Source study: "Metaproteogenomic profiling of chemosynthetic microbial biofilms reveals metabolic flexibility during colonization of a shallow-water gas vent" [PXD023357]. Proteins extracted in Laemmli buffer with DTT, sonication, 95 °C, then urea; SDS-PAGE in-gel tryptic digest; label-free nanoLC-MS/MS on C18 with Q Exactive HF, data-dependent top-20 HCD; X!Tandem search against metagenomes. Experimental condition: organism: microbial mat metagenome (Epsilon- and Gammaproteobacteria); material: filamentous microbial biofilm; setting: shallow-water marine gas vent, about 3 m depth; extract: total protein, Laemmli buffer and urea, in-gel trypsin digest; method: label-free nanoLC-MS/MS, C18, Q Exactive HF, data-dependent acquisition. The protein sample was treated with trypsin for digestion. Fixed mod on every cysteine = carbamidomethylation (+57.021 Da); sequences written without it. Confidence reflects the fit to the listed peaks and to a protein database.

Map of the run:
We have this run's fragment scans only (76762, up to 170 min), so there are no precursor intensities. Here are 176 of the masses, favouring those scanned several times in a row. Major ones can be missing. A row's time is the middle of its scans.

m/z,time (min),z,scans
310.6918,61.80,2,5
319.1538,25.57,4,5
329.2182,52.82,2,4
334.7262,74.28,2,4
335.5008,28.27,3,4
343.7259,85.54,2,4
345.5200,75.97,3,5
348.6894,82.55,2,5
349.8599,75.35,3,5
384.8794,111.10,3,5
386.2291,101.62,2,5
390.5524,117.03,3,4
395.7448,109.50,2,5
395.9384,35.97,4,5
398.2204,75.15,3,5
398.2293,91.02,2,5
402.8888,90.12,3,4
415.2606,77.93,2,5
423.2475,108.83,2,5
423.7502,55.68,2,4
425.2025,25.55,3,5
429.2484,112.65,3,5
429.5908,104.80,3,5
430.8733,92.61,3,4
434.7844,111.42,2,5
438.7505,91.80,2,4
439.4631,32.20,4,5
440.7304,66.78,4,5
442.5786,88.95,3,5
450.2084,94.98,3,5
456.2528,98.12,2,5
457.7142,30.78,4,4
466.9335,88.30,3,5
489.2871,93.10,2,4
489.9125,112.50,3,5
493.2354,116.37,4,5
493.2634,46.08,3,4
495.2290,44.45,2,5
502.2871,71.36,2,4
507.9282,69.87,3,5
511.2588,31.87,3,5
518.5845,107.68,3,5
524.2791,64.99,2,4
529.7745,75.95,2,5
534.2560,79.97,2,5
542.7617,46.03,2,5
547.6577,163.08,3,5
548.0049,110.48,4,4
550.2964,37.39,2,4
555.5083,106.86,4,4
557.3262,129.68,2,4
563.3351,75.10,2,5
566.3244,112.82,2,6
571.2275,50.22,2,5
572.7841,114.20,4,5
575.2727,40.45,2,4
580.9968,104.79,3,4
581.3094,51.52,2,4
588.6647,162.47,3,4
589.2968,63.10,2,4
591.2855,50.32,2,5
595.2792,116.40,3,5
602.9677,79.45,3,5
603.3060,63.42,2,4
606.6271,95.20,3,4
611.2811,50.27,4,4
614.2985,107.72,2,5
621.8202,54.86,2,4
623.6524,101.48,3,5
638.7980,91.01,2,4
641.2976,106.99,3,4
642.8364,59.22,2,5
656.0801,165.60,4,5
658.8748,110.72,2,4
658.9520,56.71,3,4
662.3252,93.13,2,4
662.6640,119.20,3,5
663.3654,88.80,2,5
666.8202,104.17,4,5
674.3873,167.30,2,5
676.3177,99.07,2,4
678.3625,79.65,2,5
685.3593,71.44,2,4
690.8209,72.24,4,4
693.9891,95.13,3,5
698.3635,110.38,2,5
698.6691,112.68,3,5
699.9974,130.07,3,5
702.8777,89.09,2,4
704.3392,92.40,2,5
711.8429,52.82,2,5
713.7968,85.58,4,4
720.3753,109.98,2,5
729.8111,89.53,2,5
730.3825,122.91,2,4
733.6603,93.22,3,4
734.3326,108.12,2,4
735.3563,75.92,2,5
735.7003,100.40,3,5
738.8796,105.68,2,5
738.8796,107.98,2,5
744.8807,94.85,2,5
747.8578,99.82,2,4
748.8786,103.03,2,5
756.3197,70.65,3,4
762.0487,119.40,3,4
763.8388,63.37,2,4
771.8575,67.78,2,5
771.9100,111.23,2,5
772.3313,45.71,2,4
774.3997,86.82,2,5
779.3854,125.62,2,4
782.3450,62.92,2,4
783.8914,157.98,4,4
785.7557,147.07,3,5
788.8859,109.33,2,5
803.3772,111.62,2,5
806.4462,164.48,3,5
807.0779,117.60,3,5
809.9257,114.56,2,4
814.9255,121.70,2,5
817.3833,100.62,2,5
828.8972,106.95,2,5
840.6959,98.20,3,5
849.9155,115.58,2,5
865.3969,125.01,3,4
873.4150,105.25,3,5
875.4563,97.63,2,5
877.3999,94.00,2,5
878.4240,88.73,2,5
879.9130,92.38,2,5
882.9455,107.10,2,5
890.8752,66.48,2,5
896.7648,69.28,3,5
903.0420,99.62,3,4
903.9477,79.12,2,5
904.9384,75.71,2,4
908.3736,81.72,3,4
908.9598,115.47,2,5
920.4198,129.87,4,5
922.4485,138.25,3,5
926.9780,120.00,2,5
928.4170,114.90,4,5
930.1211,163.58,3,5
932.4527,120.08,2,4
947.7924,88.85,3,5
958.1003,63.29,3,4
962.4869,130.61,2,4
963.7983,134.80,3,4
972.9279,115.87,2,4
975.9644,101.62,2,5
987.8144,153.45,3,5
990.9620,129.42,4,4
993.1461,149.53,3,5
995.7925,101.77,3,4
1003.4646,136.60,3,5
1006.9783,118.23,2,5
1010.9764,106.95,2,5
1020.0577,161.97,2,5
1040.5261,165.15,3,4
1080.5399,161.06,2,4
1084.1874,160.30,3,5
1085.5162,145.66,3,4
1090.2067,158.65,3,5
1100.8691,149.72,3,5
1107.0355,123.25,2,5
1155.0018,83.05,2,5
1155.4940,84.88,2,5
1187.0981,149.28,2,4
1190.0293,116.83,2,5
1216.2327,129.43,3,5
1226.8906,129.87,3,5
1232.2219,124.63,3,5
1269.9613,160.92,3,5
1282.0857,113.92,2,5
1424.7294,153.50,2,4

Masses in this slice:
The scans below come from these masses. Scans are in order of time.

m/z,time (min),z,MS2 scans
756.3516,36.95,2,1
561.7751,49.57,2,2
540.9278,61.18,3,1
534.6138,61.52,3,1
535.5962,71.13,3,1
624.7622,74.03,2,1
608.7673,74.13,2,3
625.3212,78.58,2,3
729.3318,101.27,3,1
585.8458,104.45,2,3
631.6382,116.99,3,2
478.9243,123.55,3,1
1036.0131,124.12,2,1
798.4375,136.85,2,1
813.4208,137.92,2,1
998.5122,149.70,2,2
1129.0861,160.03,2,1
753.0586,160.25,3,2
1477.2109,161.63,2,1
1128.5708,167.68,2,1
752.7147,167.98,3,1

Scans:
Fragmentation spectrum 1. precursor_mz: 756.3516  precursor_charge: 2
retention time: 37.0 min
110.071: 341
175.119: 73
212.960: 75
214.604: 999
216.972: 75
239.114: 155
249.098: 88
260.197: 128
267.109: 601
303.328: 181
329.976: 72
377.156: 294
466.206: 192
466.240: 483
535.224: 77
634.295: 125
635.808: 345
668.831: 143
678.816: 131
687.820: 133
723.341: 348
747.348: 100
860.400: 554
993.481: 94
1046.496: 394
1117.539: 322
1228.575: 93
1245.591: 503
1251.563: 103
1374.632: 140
Peptide call: HEQASVHAADGYAR
How sure: 0.99
Competing matches: none close
What each peak is: 110.071 -> H immonium, 175.119 -> y1, 239.114 -> a2, 249.098 -> b2-H2O, 267.109 -> b2, 377.156 -> b3-H2O, 466.206 -> b4, 466.240 -> y4, 535.224 -> b5-H2O, 634.295 -> b6-H2O, 678.816 -> y13-H2O++, 687.820 -> y13++, 723.341 -> y7, 747.348 -> precursor-H2O++, 860.400 -> b8, 1046.496 -> y10, 1117.539 -> y11, 1228.575 -> y12-NH3, 1245.591 -> y12, 1374.632 -> y13

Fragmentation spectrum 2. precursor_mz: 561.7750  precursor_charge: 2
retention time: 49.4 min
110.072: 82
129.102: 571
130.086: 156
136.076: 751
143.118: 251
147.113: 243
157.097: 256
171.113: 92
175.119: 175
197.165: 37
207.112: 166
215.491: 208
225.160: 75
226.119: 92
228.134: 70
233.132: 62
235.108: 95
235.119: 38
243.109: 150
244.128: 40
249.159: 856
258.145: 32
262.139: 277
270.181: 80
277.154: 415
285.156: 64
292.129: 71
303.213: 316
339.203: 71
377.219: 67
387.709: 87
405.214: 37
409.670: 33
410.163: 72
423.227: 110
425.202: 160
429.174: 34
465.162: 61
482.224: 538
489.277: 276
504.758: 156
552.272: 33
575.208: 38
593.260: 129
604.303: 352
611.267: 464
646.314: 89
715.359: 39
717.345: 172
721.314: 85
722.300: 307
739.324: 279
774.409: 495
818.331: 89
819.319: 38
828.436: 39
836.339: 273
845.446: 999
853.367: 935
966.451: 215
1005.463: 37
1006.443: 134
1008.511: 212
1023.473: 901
Peptide call: VGLNQEGYDK
How sure: 0.99
Competing matches: none close
What each peak is: 129.102 -> a2, 130.086 -> y1-NH3, 136.076 -> Y immonium, 143.118 -> internal GL-CO, 147.113 -> y1, 157.097 -> b2, 171.113 -> internal GL, 228.134 -> internal LN, 243.109 -> internal NQ, 244.128 -> y2-H2O, 262.139 -> y2, 270.181 -> b3, 285.156 -> internal GLN, 425.202 -> y3, 429.174 -> internal NQEG, 465.162 -> internal EGYD, 482.224 -> y4, 593.260 -> y5-H2O, 611.267 -> y5, 721.314 -> y6-H2O, 722.300 -> y6-NH3, 739.324 -> y6, 836.339 -> y7-NH3, 853.367 -> y7, 966.451 -> y8, 1005.463 -> y9-H2O, 1006.443 -> y9-NH3, 1023.473 -> y9

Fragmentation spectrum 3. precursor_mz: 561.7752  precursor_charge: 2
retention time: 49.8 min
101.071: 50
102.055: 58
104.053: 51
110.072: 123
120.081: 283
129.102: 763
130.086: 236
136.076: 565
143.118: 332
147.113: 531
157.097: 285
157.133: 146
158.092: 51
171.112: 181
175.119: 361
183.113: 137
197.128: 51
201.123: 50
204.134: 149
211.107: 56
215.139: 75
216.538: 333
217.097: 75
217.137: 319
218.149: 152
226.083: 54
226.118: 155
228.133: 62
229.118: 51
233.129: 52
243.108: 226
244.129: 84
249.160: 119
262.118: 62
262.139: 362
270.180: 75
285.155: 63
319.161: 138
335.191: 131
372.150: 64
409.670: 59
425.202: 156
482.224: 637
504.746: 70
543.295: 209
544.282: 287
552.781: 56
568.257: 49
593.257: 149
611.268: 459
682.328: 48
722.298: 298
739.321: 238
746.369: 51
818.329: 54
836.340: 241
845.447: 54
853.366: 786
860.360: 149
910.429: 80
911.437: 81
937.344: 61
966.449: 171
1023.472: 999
Same precursor as scan 2 and at about the same time. The peaks in common include scan 2's y2, y3, y4, y5, y6, y7, y8 and y9.
Peptide call: VGLNQEGYDK
How sure: 0.99
Competing matches: none close
What each peak is: 101.071 -> Q immonium, 102.055 -> E immonium, 129.102 -> a2, 130.086 -> y1-NH3, 136.076 -> Y immonium, 143.118 -> internal GL-CO, 147.113 -> y1, 157.097 -> b2, 171.112 -> internal GL, 228.133 -> internal LN, 243.108 -> internal NQ, 244.129 -> y2-H2O, 262.139 -> y2, 270.180 -> b3, 285.155 -> internal GLN, 372.150 -> internal NQE, 425.202 -> y3, 482.224 -> y4, 593.257 -> y5-H2O, 611.268 -> y5, 722.298 -> y6-NH3, 739.321 -> y6, 836.340 -> y7-NH3, 853.366 -> y7, 966.449 -> y8, 1023.472 -> y9

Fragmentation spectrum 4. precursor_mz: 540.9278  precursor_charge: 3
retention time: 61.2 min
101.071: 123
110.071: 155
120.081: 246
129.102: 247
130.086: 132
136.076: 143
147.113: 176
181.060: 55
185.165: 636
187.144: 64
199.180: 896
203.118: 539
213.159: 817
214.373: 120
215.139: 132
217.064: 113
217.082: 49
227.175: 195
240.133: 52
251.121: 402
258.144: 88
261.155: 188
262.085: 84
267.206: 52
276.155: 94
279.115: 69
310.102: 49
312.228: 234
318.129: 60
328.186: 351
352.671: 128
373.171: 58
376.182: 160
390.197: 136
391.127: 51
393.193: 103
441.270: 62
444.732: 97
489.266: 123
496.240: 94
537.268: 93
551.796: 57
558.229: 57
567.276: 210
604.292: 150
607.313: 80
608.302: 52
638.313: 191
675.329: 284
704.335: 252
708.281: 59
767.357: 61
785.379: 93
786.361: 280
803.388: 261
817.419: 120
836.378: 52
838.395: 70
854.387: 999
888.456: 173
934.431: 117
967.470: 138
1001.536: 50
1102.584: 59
Peptide call: M[Oxidation]NEQTLAIHAGYEK
How sure: 0.99
Competing matches: none close
What each peak is: 101.071 -> Q immonium, 110.071 -> H immonium, 129.102 -> y1-H2O, 130.086 -> y1-NH3, 136.076 -> Y immonium, 147.113 -> y1, 258.144 -> y2-H2O, 262.085 -> b2, 276.155 -> y2, 352.671 -> y6++, 391.127 -> b3, 444.732 -> y8++, 496.240 -> y4, 551.796 -> y10++, 567.276 -> y5, 607.313 -> y11-NH3++, 704.335 -> y6, 817.419 -> y7, 888.456 -> y8, 1001.536 -> y9, 1102.584 -> y10

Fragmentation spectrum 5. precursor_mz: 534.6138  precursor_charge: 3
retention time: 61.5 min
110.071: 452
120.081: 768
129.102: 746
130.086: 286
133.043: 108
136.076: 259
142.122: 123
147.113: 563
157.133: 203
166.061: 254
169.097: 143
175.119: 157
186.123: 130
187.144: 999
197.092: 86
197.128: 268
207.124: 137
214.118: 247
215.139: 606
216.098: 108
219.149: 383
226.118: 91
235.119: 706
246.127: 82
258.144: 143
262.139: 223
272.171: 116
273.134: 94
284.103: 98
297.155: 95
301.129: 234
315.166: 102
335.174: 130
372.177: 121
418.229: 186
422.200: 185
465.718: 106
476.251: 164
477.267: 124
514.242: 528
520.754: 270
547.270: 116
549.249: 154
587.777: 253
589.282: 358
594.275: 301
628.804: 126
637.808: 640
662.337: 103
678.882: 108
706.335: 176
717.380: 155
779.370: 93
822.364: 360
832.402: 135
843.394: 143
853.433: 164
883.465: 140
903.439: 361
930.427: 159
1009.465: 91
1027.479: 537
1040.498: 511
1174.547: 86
Peptide call: ITIPHHADAVEGVDK
How sure: 0.99
Competing matches: none close
What each peak is: 110.071 -> H immonium, 129.102 -> y1-H2O, 130.086 -> y1-NH3, 147.113 -> y1, 187.144 -> a2, 197.128 -> b2-H2O, 215.139 -> b2, 262.139 -> y2, 372.177 -> internal PHH, 418.229 -> y4, 520.754 -> y10++, 547.270 -> y5, 589.282 -> y11++, 628.804 -> y12-H2O++, 637.808 -> y12++, 717.380 -> y7, 832.402 -> y8, 903.439 -> y9, 1040.498 -> y10
Likely interfering peptide: VNTLFPSHNDGTATK (3+), giving 214.118 -> b2, 315.166 -> b3, 477.267 -> y5, 706.335 -> y7, 843.394 -> y8, 930.427 -> y9, 1027.479 -> y10, 1174.547 -> y11

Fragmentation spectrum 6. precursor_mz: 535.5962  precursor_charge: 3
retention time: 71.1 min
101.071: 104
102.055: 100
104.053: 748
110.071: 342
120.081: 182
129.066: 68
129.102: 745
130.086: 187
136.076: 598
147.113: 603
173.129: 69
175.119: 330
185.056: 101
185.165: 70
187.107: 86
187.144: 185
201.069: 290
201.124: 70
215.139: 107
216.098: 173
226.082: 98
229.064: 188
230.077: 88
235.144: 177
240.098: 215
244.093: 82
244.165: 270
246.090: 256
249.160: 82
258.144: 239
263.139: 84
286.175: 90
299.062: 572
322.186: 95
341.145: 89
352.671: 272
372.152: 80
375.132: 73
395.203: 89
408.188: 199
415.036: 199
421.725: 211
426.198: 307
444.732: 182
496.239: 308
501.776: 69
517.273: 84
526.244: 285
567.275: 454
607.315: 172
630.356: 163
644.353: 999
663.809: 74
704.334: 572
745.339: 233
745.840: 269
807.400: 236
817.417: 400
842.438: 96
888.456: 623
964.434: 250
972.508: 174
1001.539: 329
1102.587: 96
Relative to scan 4, the neutral mass is about 15.99 Da lighter. The peaks in common include scan 4's y5, y6, y6++, y7, y8, y8++, y9 and y10. Shifted by that mass: that scan's b2 to 246.090, b3 to 375.132.
Peptide call: MNEQTLAIHAGYEK
How sure: 0.99
Competing matches: none close
What each peak is: 101.071 -> Q immonium, 102.055 -> E immonium, 104.053 -> M immonium, 110.071 -> H immonium, 129.066 -> internal AG, 129.102 -> y1-H2O, 130.086 -> y1-NH3, 136.076 -> Y immonium, 147.113 -> y1, 187.144 -> internal TL-CO, 215.139 -> internal TL, 216.098 -> internal NE-CO, 226.082 -> internal NE-H2O, 229.064 -> b2-NH3, 244.093 -> internal NE, 246.090 -> b2, 258.144 -> y2-H2O, 286.175 -> internal TLA, 322.186 -> internal AIH, 352.671 -> y6++, 372.152 -> internal NEQ, 375.132 -> b3, 444.732 -> y8++, 496.239 -> y4, 567.275 -> y5, 607.315 -> y11-NH3++, 704.334 -> y6, 817.417 -> y7, 888.456 -> y8, 1001.539 -> y9, 1102.587 -> y10

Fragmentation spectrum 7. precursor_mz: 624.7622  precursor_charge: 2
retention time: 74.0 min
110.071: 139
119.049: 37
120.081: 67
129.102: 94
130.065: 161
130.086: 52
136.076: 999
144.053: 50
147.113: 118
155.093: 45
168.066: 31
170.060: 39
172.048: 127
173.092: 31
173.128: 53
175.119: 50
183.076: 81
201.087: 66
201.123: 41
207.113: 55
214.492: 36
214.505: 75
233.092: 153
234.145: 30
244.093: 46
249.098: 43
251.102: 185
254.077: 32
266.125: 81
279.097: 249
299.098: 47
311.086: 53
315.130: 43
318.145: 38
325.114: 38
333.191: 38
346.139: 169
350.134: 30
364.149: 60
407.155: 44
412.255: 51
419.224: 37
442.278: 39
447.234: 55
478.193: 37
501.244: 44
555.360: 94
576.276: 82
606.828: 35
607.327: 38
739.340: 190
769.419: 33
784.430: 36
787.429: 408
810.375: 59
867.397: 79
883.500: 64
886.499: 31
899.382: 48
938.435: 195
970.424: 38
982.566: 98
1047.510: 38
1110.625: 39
Peptide call: unknown

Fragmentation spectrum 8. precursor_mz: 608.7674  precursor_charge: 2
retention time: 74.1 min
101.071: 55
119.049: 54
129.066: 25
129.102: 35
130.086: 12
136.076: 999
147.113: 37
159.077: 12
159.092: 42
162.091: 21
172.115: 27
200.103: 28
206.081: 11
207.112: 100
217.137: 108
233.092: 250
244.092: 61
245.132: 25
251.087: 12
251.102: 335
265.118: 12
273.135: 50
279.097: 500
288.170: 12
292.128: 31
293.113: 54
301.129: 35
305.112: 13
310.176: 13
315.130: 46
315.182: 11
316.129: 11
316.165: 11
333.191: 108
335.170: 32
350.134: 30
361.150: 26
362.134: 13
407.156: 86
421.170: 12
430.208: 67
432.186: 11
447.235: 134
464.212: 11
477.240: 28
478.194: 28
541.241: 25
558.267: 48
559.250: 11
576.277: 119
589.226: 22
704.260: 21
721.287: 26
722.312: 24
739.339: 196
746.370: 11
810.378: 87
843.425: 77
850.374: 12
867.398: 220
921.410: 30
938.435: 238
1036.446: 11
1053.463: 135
Peptide call: YDAGAYENWK
How sure: 0.99
Competing matches: none close
What each peak is: 101.071 -> internal AG-CO, 129.066 -> internal AG, 129.102 -> y1-H2O, 130.086 -> y1-NH3, 136.076 -> Y immonium, 147.113 -> y1, 159.092 -> W immonium, 200.103 -> internal AGA, 244.092 -> internal EN, 251.102 -> a2, 265.118 -> internal YE-CO, 273.135 -> internal NW-CO, 279.097 -> b2, 292.128 -> internal GAY, 293.113 -> internal YE, 301.129 -> internal NW, 315.130 -> internal DAGA, 315.182 -> y2-H2O, 316.165 -> y2-NH3, 333.191 -> y2, 350.134 -> b3, 407.156 -> b4, 421.170 -> internal GAYE, 430.208 -> y3-NH3, 447.235 -> y3, 478.194 -> b5, 558.267 -> y4-H2O, 559.250 -> y4-NH3, 576.277 -> y4, 722.312 -> y5-NH3, 739.339 -> y5, 810.378 -> y6, 850.374 -> y7-NH3, 867.398 -> y7, 921.410 -> y8-NH3, 938.435 -> y8, 1036.446 -> y9-NH3, 1053.463 -> y9

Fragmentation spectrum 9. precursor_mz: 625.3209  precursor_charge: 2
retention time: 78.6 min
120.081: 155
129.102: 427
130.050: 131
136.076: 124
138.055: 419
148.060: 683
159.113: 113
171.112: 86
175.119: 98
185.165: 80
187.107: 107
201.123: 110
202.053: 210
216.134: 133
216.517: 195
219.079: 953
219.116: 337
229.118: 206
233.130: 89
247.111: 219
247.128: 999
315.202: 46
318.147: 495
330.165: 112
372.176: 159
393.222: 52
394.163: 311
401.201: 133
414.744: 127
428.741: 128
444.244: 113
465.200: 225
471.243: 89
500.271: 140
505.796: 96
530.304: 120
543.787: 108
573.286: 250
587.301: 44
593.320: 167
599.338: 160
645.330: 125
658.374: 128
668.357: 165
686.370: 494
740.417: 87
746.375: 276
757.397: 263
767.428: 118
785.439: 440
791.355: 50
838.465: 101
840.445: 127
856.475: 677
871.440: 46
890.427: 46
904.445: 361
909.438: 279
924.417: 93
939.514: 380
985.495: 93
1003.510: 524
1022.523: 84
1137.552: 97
Peptide call: VSKEELVAM[Oxidation]VE
How sure: 0.99
Competing matches: none close
What each peak is: 130.050 -> y1-H2O, 148.060 -> y1, 159.113 -> a2, 171.112 -> internal VA, 187.107 -> b2, 216.134 -> internal SK, 219.079 -> internal AM[Oxidation], 219.116 -> internal M[Oxidation]V-CO, 229.118 -> y2-H2O, 247.111 -> internal M[Oxidation]V, 247.128 -> y2, 315.202 -> b3, 318.147 -> internal VAM[Oxidation], 330.165 -> y3-CH4SO, 372.176 -> internal EEL, 393.222 -> b7++, 394.163 -> y3, 401.201 -> y4-CH4SO, 428.741 -> b8++, 444.244 -> b4, 465.200 -> y4, 471.243 -> internal EELV, 500.271 -> y5-CH4SO, 573.286 -> b5, 593.320 -> precursor-CH4SO++, 658.374 -> a6, 668.357 -> b6-H2O, 686.370 -> b6, 767.428 -> b7-H2O, 785.439 -> b7, 838.465 -> b8-H2O, 856.475 -> b8, 871.440 -> y8-CH4SO, 939.514 -> b9-CH4SO, 985.495 -> b9-H2O, 1003.510 -> b9

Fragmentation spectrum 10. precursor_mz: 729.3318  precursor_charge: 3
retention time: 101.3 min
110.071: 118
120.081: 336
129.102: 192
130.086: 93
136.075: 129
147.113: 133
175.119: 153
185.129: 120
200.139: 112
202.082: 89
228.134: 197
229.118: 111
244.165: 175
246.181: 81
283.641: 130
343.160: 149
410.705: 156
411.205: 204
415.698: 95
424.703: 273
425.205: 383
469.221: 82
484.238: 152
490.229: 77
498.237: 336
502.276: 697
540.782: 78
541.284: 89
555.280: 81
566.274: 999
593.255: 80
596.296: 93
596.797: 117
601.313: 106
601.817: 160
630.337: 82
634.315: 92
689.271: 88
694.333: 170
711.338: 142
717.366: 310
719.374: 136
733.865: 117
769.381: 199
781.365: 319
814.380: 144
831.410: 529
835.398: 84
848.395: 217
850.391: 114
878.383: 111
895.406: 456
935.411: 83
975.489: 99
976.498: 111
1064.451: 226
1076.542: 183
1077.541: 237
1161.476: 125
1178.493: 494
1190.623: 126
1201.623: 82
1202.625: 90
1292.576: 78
Peptide call: GGLDFSKDDENINSQPFM[Oxidation]R
How sure: 0.99
Competing matches: none close
What each peak is: 120.081 -> F immonium, 175.119 -> y1, 200.139 -> a3, 228.134 -> b3, 283.641 -> y4++, 343.160 -> b4, 469.221 -> y3, 490.229 -> b5, 502.276 -> y4-CH4SO, 566.274 -> y4, 630.337 -> y5-CH4SO, 694.333 -> y5, 717.366 -> y6-CH4SO, 781.365 -> y6, 831.410 -> y7-CH4SO, 878.383 -> y7-NH3, 895.406 -> y7, 935.411 -> b9, 1064.451 -> b10, 1161.476 -> b11-NH3, 1178.493 -> b11
Likely interfering peptide: EAPREQHFITGAQAMAEAVK (3+), giving 147.113 -> y1, 246.181 -> y2, 711.338 -> b6, 719.374 -> y7, 848.395 -> b7, 975.489 -> y10, 1076.542 -> y11

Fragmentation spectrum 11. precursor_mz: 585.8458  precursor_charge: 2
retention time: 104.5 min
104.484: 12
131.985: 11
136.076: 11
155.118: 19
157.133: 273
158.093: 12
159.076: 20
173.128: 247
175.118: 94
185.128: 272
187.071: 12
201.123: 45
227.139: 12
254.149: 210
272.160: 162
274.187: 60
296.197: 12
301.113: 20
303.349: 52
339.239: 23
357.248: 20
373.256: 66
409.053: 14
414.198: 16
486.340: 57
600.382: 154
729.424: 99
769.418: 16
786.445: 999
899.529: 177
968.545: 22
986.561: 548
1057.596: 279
Peptide call: IASIGENLVVR
How sure: 0.99
Competing matches: none close
What each peak is: 157.133 -> a2, 158.093 -> y1-NH3, 159.076 -> internal AS, 173.128 -> internal SI-CO, 175.118 -> y1, 185.128 -> b2, 187.071 -> internal GE, 201.123 -> internal SI, 254.149 -> b3-H2O, 272.160 -> b3, 274.187 -> y2, 301.113 -> internal GEN, 373.256 -> y3, 414.198 -> internal IGEN, 486.340 -> y4, 600.382 -> y5, 729.424 -> y6, 769.418 -> y7-NH3, 786.445 -> y7, 899.529 -> y8, 968.545 -> y9-H2O, 986.561 -> y9, 1057.596 -> y10

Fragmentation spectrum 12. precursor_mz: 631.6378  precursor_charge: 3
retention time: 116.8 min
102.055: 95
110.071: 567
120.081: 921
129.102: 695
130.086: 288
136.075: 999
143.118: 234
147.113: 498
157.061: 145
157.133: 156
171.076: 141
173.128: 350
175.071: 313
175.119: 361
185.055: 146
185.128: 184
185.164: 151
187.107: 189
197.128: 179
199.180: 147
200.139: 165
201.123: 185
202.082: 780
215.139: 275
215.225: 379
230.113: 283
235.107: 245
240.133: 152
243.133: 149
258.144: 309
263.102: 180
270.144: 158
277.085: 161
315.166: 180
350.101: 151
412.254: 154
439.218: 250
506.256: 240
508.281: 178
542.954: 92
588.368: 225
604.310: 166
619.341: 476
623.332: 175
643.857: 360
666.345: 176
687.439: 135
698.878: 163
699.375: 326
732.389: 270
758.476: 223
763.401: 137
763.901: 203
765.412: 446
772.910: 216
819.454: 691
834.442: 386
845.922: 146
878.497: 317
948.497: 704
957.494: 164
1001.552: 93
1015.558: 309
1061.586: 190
Peptide call: DSM[Oxidation]EQSALHIVNIYEK
How sure: 0.99
Competing matches: none close
What each peak is: 102.055 -> E immonium, 110.071 -> H immonium, 129.102 -> y1-H2O, 130.086 -> y1-NH3, 136.075 -> Y immonium, 147.113 -> y1, 175.071 -> a2, 185.055 -> b2-H2O, 258.144 -> y2-H2O, 350.101 -> b3, 439.218 -> y3, 508.281 -> y8++, 643.857 -> y11++, 666.345 -> y5, 698.878 -> y12-H2O++, 699.375 -> y12-NH3++, 763.401 -> y13-H2O++, 763.901 -> y13-NH3++, 765.412 -> y6, 845.922 -> y14++, 878.497 -> y7, 1015.558 -> y8

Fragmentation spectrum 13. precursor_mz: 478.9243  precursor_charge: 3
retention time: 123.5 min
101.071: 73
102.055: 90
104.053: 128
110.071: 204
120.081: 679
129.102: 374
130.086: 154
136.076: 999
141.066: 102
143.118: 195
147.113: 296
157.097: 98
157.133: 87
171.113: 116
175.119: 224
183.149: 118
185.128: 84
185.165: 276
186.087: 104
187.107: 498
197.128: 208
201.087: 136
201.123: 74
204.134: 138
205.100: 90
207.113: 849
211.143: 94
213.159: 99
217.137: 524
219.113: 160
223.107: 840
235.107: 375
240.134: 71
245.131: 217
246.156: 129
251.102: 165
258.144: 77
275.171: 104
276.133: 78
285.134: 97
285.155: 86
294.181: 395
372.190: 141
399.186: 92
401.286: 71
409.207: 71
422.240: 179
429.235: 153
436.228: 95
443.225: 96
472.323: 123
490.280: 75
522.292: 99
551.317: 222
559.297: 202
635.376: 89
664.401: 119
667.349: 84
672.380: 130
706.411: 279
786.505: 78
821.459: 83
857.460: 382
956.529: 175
Peptide call: AYMLVGQIHFAGK
How sure: 0.99
Competing matches: none close
What each peak is: 101.071 -> Q immonium, 104.053 -> M immonium, 110.071 -> H immonium, 120.081 -> F immonium, 129.102 -> y1-H2O, 130.086 -> y1-NH3, 136.076 -> Y immonium, 147.113 -> y1, 157.097 -> internal VG, 185.165 -> internal LV-CO, 186.087 -> internal GQ, 187.107 -> y2-NH3, 204.134 -> y2, 207.113 -> a2, 213.159 -> internal LV, 217.137 -> internal ML-CO, 219.113 -> internal FA, 235.107 -> b2, 245.131 -> internal ML, 258.144 -> y3-NH3, 275.171 -> y3, 276.133 -> internal FAG, 285.134 -> internal HF, 285.155 -> internal VGQ, 422.240 -> y4, 429.235 -> y8++, 436.228 -> internal GQIH, 559.297 -> y5, 672.380 -> y6, 857.460 -> y8, 956.529 -> y9

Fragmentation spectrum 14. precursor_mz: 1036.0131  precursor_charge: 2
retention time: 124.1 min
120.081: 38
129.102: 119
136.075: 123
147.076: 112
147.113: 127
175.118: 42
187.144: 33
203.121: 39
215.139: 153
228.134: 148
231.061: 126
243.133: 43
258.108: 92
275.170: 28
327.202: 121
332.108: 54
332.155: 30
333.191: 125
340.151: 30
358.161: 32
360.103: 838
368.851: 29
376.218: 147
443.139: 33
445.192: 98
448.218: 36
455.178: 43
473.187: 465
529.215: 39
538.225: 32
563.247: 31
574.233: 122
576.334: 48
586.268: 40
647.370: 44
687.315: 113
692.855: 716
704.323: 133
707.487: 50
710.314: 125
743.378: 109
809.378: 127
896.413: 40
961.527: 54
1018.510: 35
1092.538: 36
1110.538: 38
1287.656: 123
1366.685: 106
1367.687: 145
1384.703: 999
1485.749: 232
Peptide call: DN[Deamidated]EIITPPNDNSLASITQK
How sure: 0.98
Competing matches: none close
What each peak is: 129.102 -> y1-H2O, 147.113 -> y1, 187.144 -> internal IT-CO, 215.139 -> internal IT, 231.061 -> b2, 243.133 -> internal EI, 275.170 -> y2, 332.108 -> a3, 340.151 -> internal N[Deamidated]EI-H2O, 358.161 -> internal N[Deamidated]EI, 360.103 -> b3, 376.218 -> y3, 445.192 -> a4, 455.178 -> b4-H2O, 473.187 -> b4, 538.225 -> internal PPNDN, 576.334 -> y5, 586.268 -> b5, 647.370 -> y6, 687.315 -> b6, 692.855 -> y13++, 743.378 -> y14++, 961.527 -> y9, 1287.656 -> y12, 1366.685 -> y13-H2O, 1367.687 -> y13-NH3, 1384.703 -> y13, 1485.749 -> y14

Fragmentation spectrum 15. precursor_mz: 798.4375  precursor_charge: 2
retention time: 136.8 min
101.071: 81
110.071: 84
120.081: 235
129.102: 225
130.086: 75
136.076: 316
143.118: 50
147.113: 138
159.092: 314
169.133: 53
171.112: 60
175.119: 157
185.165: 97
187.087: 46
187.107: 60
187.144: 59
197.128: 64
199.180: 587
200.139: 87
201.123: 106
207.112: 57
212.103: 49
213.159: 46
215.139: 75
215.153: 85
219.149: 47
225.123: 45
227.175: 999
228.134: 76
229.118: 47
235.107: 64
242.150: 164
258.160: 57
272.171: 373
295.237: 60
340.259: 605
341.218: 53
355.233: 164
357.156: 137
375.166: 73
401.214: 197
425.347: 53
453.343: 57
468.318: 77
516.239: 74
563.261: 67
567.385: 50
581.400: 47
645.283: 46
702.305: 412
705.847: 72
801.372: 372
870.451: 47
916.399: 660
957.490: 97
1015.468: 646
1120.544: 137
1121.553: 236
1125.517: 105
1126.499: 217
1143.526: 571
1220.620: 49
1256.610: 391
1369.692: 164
Peptide call: LLLLQVDVGEDEPR
How sure: 0.99
Competing matches: none close
What each peak is: 101.071 -> Q immonium, 175.119 -> y1, 199.180 -> a2, 200.139 -> internal QV-CO, 227.175 -> b2, 228.134 -> internal QV, 242.150 -> internal LQ, 272.171 -> y2, 340.259 -> b3, 341.218 -> internal LQV, 355.233 -> internal LLQ, 401.214 -> y3, 425.347 -> a4, 453.343 -> b4, 468.318 -> internal LLLQ, 516.239 -> y4, 563.261 -> y10-H2O++, 581.400 -> b5, 645.283 -> y5, 702.305 -> y6, 801.372 -> y7, 916.399 -> y8, 1015.468 -> y9, 1125.517 -> y10-H2O, 1126.499 -> y10-NH3, 1143.526 -> y10, 1256.610 -> y11, 1369.692 -> y12

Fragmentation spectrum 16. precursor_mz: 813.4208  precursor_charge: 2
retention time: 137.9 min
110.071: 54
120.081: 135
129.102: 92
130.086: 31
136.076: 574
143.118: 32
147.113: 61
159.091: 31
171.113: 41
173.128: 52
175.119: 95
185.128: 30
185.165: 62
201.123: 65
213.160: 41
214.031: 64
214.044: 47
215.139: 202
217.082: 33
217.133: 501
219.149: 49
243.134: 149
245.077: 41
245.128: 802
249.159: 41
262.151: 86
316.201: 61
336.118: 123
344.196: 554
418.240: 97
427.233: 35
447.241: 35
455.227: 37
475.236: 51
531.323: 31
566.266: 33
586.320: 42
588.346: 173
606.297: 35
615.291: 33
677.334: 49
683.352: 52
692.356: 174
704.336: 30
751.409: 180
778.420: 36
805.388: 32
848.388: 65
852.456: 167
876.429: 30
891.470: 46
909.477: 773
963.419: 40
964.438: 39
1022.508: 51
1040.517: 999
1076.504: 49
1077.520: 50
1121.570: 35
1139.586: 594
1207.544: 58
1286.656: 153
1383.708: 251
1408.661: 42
Peptide call: LEPFVMGTYGIGVSR
How sure: 0.99
Competing matches: none close
What each peak is: 120.081 -> F immonium, 136.076 -> Y immonium, 143.118 -> internal GI-CO, 171.113 -> internal GI, 175.119 -> y1, 215.139 -> a2, 217.133 -> internal PF-CO, 243.134 -> b2, 245.128 -> internal PF, 262.151 -> y2, 344.196 -> y3-NH3, 418.240 -> y4, 475.236 -> internal PFVM, 531.323 -> y5, 586.320 -> b5, 588.346 -> y6, 683.352 -> y13-H2O++, 692.356 -> y13++, 751.409 -> y7, 852.456 -> y8, 891.470 -> y9-H2O, 909.477 -> y9, 1022.508 -> y10-H2O, 1040.517 -> y10, 1121.570 -> y11-H2O, 1139.586 -> y11, 1286.656 -> y12, 1383.708 -> y13

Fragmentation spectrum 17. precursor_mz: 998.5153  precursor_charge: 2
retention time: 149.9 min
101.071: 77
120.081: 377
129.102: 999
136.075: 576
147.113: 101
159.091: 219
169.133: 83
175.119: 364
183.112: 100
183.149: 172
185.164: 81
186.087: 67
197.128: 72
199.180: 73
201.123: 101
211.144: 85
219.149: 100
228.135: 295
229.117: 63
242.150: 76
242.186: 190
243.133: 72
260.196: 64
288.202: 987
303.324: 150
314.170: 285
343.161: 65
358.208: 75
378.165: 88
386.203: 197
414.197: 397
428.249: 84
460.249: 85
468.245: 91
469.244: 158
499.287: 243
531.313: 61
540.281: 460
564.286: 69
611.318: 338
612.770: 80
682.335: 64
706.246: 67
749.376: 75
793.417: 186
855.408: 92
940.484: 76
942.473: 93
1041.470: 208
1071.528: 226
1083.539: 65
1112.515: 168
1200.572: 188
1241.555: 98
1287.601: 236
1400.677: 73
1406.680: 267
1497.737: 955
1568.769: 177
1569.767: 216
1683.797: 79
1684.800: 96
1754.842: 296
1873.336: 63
Peptide call: IKADAPLSEMFGYIGDLR
How sure: 0.99
Competing matches: none close
What each peak is: 120.081 -> F immonium, 136.075 -> Y immonium, 175.119 -> y1, 183.112 -> internal LS-H2O, 183.149 -> internal PL-CO, 201.123 -> internal LS, 211.144 -> internal PL, 229.117 -> internal DL, 242.186 -> b2, 288.202 -> y2, 386.203 -> y3-NH3, 428.249 -> b4, 460.249 -> y4, 499.287 -> b5, 749.376 -> y13++, 793.417 -> y7, 940.484 -> y8, 1071.528 -> y9, 1200.572 -> y10, 1287.601 -> y11, 1400.677 -> y12, 1497.737 -> y13, 1568.769 -> y14, 1569.767 -> y14 iso1, 1683.797 -> y15, 1684.800 -> y15 iso1, 1754.842 -> y16

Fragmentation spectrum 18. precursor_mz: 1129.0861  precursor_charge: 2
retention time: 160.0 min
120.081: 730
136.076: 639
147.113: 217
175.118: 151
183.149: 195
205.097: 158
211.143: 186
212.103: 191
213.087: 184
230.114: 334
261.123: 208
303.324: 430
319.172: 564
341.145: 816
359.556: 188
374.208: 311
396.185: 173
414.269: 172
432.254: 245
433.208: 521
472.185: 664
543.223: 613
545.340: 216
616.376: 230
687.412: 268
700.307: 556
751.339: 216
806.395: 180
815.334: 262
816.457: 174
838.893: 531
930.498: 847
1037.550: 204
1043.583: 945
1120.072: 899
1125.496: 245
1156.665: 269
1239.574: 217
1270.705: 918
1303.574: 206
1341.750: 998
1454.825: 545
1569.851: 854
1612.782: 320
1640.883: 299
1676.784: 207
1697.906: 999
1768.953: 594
Peptide call: QTAGMAGADLANIINEAALLSGR
How sure: 0.99
Competing matches: none close
What each peak is: 175.118 -> y1, 212.103 -> b2-H2O, 213.087 -> b2-NH3, 230.114 -> b2, 319.172 -> y3, 341.145 -> b4-NH3, 432.254 -> y4, 472.185 -> b5-NH3, 543.223 -> b6-NH3, 545.340 -> y5, 616.376 -> y6, 687.412 -> y7, 816.457 -> y8, 930.498 -> y9, 1043.583 -> y10, 1120.072 -> precursor-H2O++, 1156.665 -> y11, 1270.705 -> y12, 1341.750 -> y13, 1454.825 -> y14, 1569.851 -> y15, 1640.883 -> y16, 1697.906 -> y17, 1768.953 -> y18

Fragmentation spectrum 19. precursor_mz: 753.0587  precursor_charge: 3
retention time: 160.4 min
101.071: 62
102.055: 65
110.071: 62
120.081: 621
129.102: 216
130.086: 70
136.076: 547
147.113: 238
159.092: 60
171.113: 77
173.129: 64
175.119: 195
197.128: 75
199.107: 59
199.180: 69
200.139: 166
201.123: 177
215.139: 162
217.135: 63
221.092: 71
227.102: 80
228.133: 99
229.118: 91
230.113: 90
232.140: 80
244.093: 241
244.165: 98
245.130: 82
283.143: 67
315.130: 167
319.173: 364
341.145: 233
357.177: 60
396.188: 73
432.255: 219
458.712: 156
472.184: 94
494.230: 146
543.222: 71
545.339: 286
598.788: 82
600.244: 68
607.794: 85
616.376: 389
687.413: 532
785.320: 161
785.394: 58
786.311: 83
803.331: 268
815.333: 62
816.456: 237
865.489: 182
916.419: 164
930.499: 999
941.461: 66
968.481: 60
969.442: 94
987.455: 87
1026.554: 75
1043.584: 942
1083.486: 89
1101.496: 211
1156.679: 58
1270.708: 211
The same neutral mass as scan 18, at another charge and at about the same time. Recurring here: that scan's y4, y5, y6, y7, y8, y9, y10 and y12.
Peptide call: QTAGMAGADLANIINEAALLSGR
How sure: 0.99
Competing matches: none close
What each peak is: 101.071 -> a1, 102.055 -> E immonium, 173.129 -> internal LS-CO, 175.119 -> y1, 200.139 -> internal NI-CO, 201.123 -> internal LS, 228.133 -> internal NI, 229.118 -> internal DL, 230.113 -> b2, 232.140 -> y2, 244.093 -> internal NE, 283.143 -> b3-H2O, 315.130 -> internal NEA, 319.173 -> y3, 341.145 -> b4-NH3, 357.177 -> internal INE, 432.255 -> y4, 472.184 -> b5-NH3, 543.222 -> b6-NH3, 545.339 -> y5, 600.244 -> b7-NH3, 616.376 -> y6, 687.413 -> y7, 785.320 -> b9-H2O, 786.311 -> b9-NH3, 803.331 -> b9, 816.456 -> y8, 916.419 -> b10, 930.499 -> y9, 969.442 -> b11-H2O, 987.455 -> b11, 1026.554 -> y10-NH3, 1043.584 -> y10, 1083.486 -> b12-H2O, 1101.496 -> b12, 1270.708 -> y12

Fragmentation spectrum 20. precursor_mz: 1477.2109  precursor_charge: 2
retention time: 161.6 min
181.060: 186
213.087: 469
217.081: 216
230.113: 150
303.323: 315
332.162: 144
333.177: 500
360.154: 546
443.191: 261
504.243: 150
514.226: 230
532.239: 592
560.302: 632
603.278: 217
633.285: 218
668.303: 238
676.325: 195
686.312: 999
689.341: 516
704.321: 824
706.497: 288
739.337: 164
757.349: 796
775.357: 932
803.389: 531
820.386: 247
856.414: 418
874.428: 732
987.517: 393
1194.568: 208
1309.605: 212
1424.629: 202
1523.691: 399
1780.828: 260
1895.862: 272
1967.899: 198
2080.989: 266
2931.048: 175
Peptide call: PDFTATAVLADGQIVEDFNLM[Oxidation]ENLGEK
How sure: 0.85
Competing matches: none close
What each peak is: 213.087 -> b2, 332.162 -> a3, 333.177 -> y3, 360.154 -> b3, 443.191 -> b4-H2O, 504.243 -> a5, 514.226 -> b5-H2O, 532.239 -> b5, 560.302 -> y5, 633.285 -> b6, 676.325 -> a7, 686.312 -> b7-H2O, 689.341 -> y6, 704.321 -> b7, 803.389 -> b8, 987.517 -> b10

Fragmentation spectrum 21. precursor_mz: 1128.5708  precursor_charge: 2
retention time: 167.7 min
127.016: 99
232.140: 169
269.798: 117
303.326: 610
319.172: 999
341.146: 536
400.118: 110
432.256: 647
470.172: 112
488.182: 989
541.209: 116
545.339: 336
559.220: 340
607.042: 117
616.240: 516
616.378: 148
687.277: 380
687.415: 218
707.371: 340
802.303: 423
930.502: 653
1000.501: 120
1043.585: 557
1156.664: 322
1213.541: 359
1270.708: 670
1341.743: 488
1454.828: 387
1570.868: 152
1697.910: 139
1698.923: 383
Compared with scan 19, this peptide measures about 1.03 Da lighter. The peaks in common include that scan's y3, y4, y5, y6, y7, y9, y10 and y12. Shifted by that mass: scan 19's b9 to 802.303.
Peptide call: [Gln->pyro-Glu]-QTAGM[Oxidation]AGADLANIINEAALLSGR
How sure: 0.99
Competing matches: none close
What each peak is: 232.140 -> y2, 319.172 -> y3, 341.146 -> b4, 432.256 -> y4, 470.172 -> b5-H2O, 488.182 -> b5, 541.209 -> b6-H2O, 545.339 -> y5, 559.220 -> b6, 616.240 -> b7, 616.378 -> y6, 687.277 -> b8, 687.415 -> y7, 802.303 -> b9, 930.502 -> y9, 1043.585 -> y10, 1156.664 -> y11, 1213.541 -> b13, 1270.708 -> y12, 1341.743 -> y13, 1454.828 -> y14, 1697.910 -> y17

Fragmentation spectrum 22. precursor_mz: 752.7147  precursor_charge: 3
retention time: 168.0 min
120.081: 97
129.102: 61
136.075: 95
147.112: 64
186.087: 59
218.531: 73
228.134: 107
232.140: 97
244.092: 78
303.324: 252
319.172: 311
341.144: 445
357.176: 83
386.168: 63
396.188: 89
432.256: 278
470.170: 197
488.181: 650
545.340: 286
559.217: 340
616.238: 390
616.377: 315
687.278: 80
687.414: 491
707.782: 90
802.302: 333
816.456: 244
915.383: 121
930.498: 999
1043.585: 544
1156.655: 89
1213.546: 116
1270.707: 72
The same neutral mass as scan 21, in a different charge state and at about the same time. Shared peaks include that scan's y3, y4, y5, y6, y7, y9, y10 and y12.
Peptide call: [Gln->pyro-Glu]-QTAGM[Oxidation]AGADLANIINEAALLSGR
How sure: 0.99
Competing matches: none close
What each peak is: 186.087 -> internal AN, 228.134 -> internal NI, 232.140 -> y2, 244.092 -> internal NE, 319.172 -> y3, 341.144 -> b4, 357.176 -> internal INE, 386.168 -> internal NEAA, 432.256 -> y4, 470.170 -> b5-H2O, 488.181 -> b5, 545.340 -> y5, 559.217 -> b6, 616.238 -> b7, 616.377 -> y6, 687.278 -> b8, 687.414 -> y7, 802.302 -> b9, 816.456 -> y8, 915.383 -> b10, 930.498 -> y9, 1043.585 -> y10, 1213.546 -> b13, 1270.707 -> y12

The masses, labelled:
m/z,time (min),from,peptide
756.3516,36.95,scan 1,HEQASVHAADGYAR
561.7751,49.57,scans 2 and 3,VGLNQEGYDK
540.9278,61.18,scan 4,M[Oxidation]NEQTLAIHAGYEK
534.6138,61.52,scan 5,ITIPHHADAVEGVDK
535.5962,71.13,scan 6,MNEQTLAIHAGYEK
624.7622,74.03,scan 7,no label
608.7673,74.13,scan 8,YDAGAYENWK
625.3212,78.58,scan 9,VSKEELVAM[Oxidation]VE
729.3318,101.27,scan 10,GGLDFSKDDENINSQPFM[Oxidation]R
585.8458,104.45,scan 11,IASIGENLVVR
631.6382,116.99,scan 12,DSM[Oxidation]EQSALHIVNIYEK
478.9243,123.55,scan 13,AYMLVGQIHFAGK
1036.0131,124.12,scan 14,DN[Deamidated]EIITPPNDNSLASITQK
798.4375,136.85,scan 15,LLLLQVDVGEDEPR
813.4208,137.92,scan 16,LEPFVMGTYGIGVSR
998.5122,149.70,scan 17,IKADAPLSEMFGYIGDLR
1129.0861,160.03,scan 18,QTAGMAGADLANIINEAALLSGR
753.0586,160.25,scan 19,QTAGMAGADLANIINEAALLSGR
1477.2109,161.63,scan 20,PDFTATAVLADGQIVEDFNLM[Oxidation]ENLGEK
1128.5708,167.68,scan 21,[Gln->pyro-Glu]-QTAGM[Oxidation]AGADLANIINEAALLSGR
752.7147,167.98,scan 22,[Gln->pyro-Glu]-QTAGM[Oxidation]AGADLANIINEAALLSGR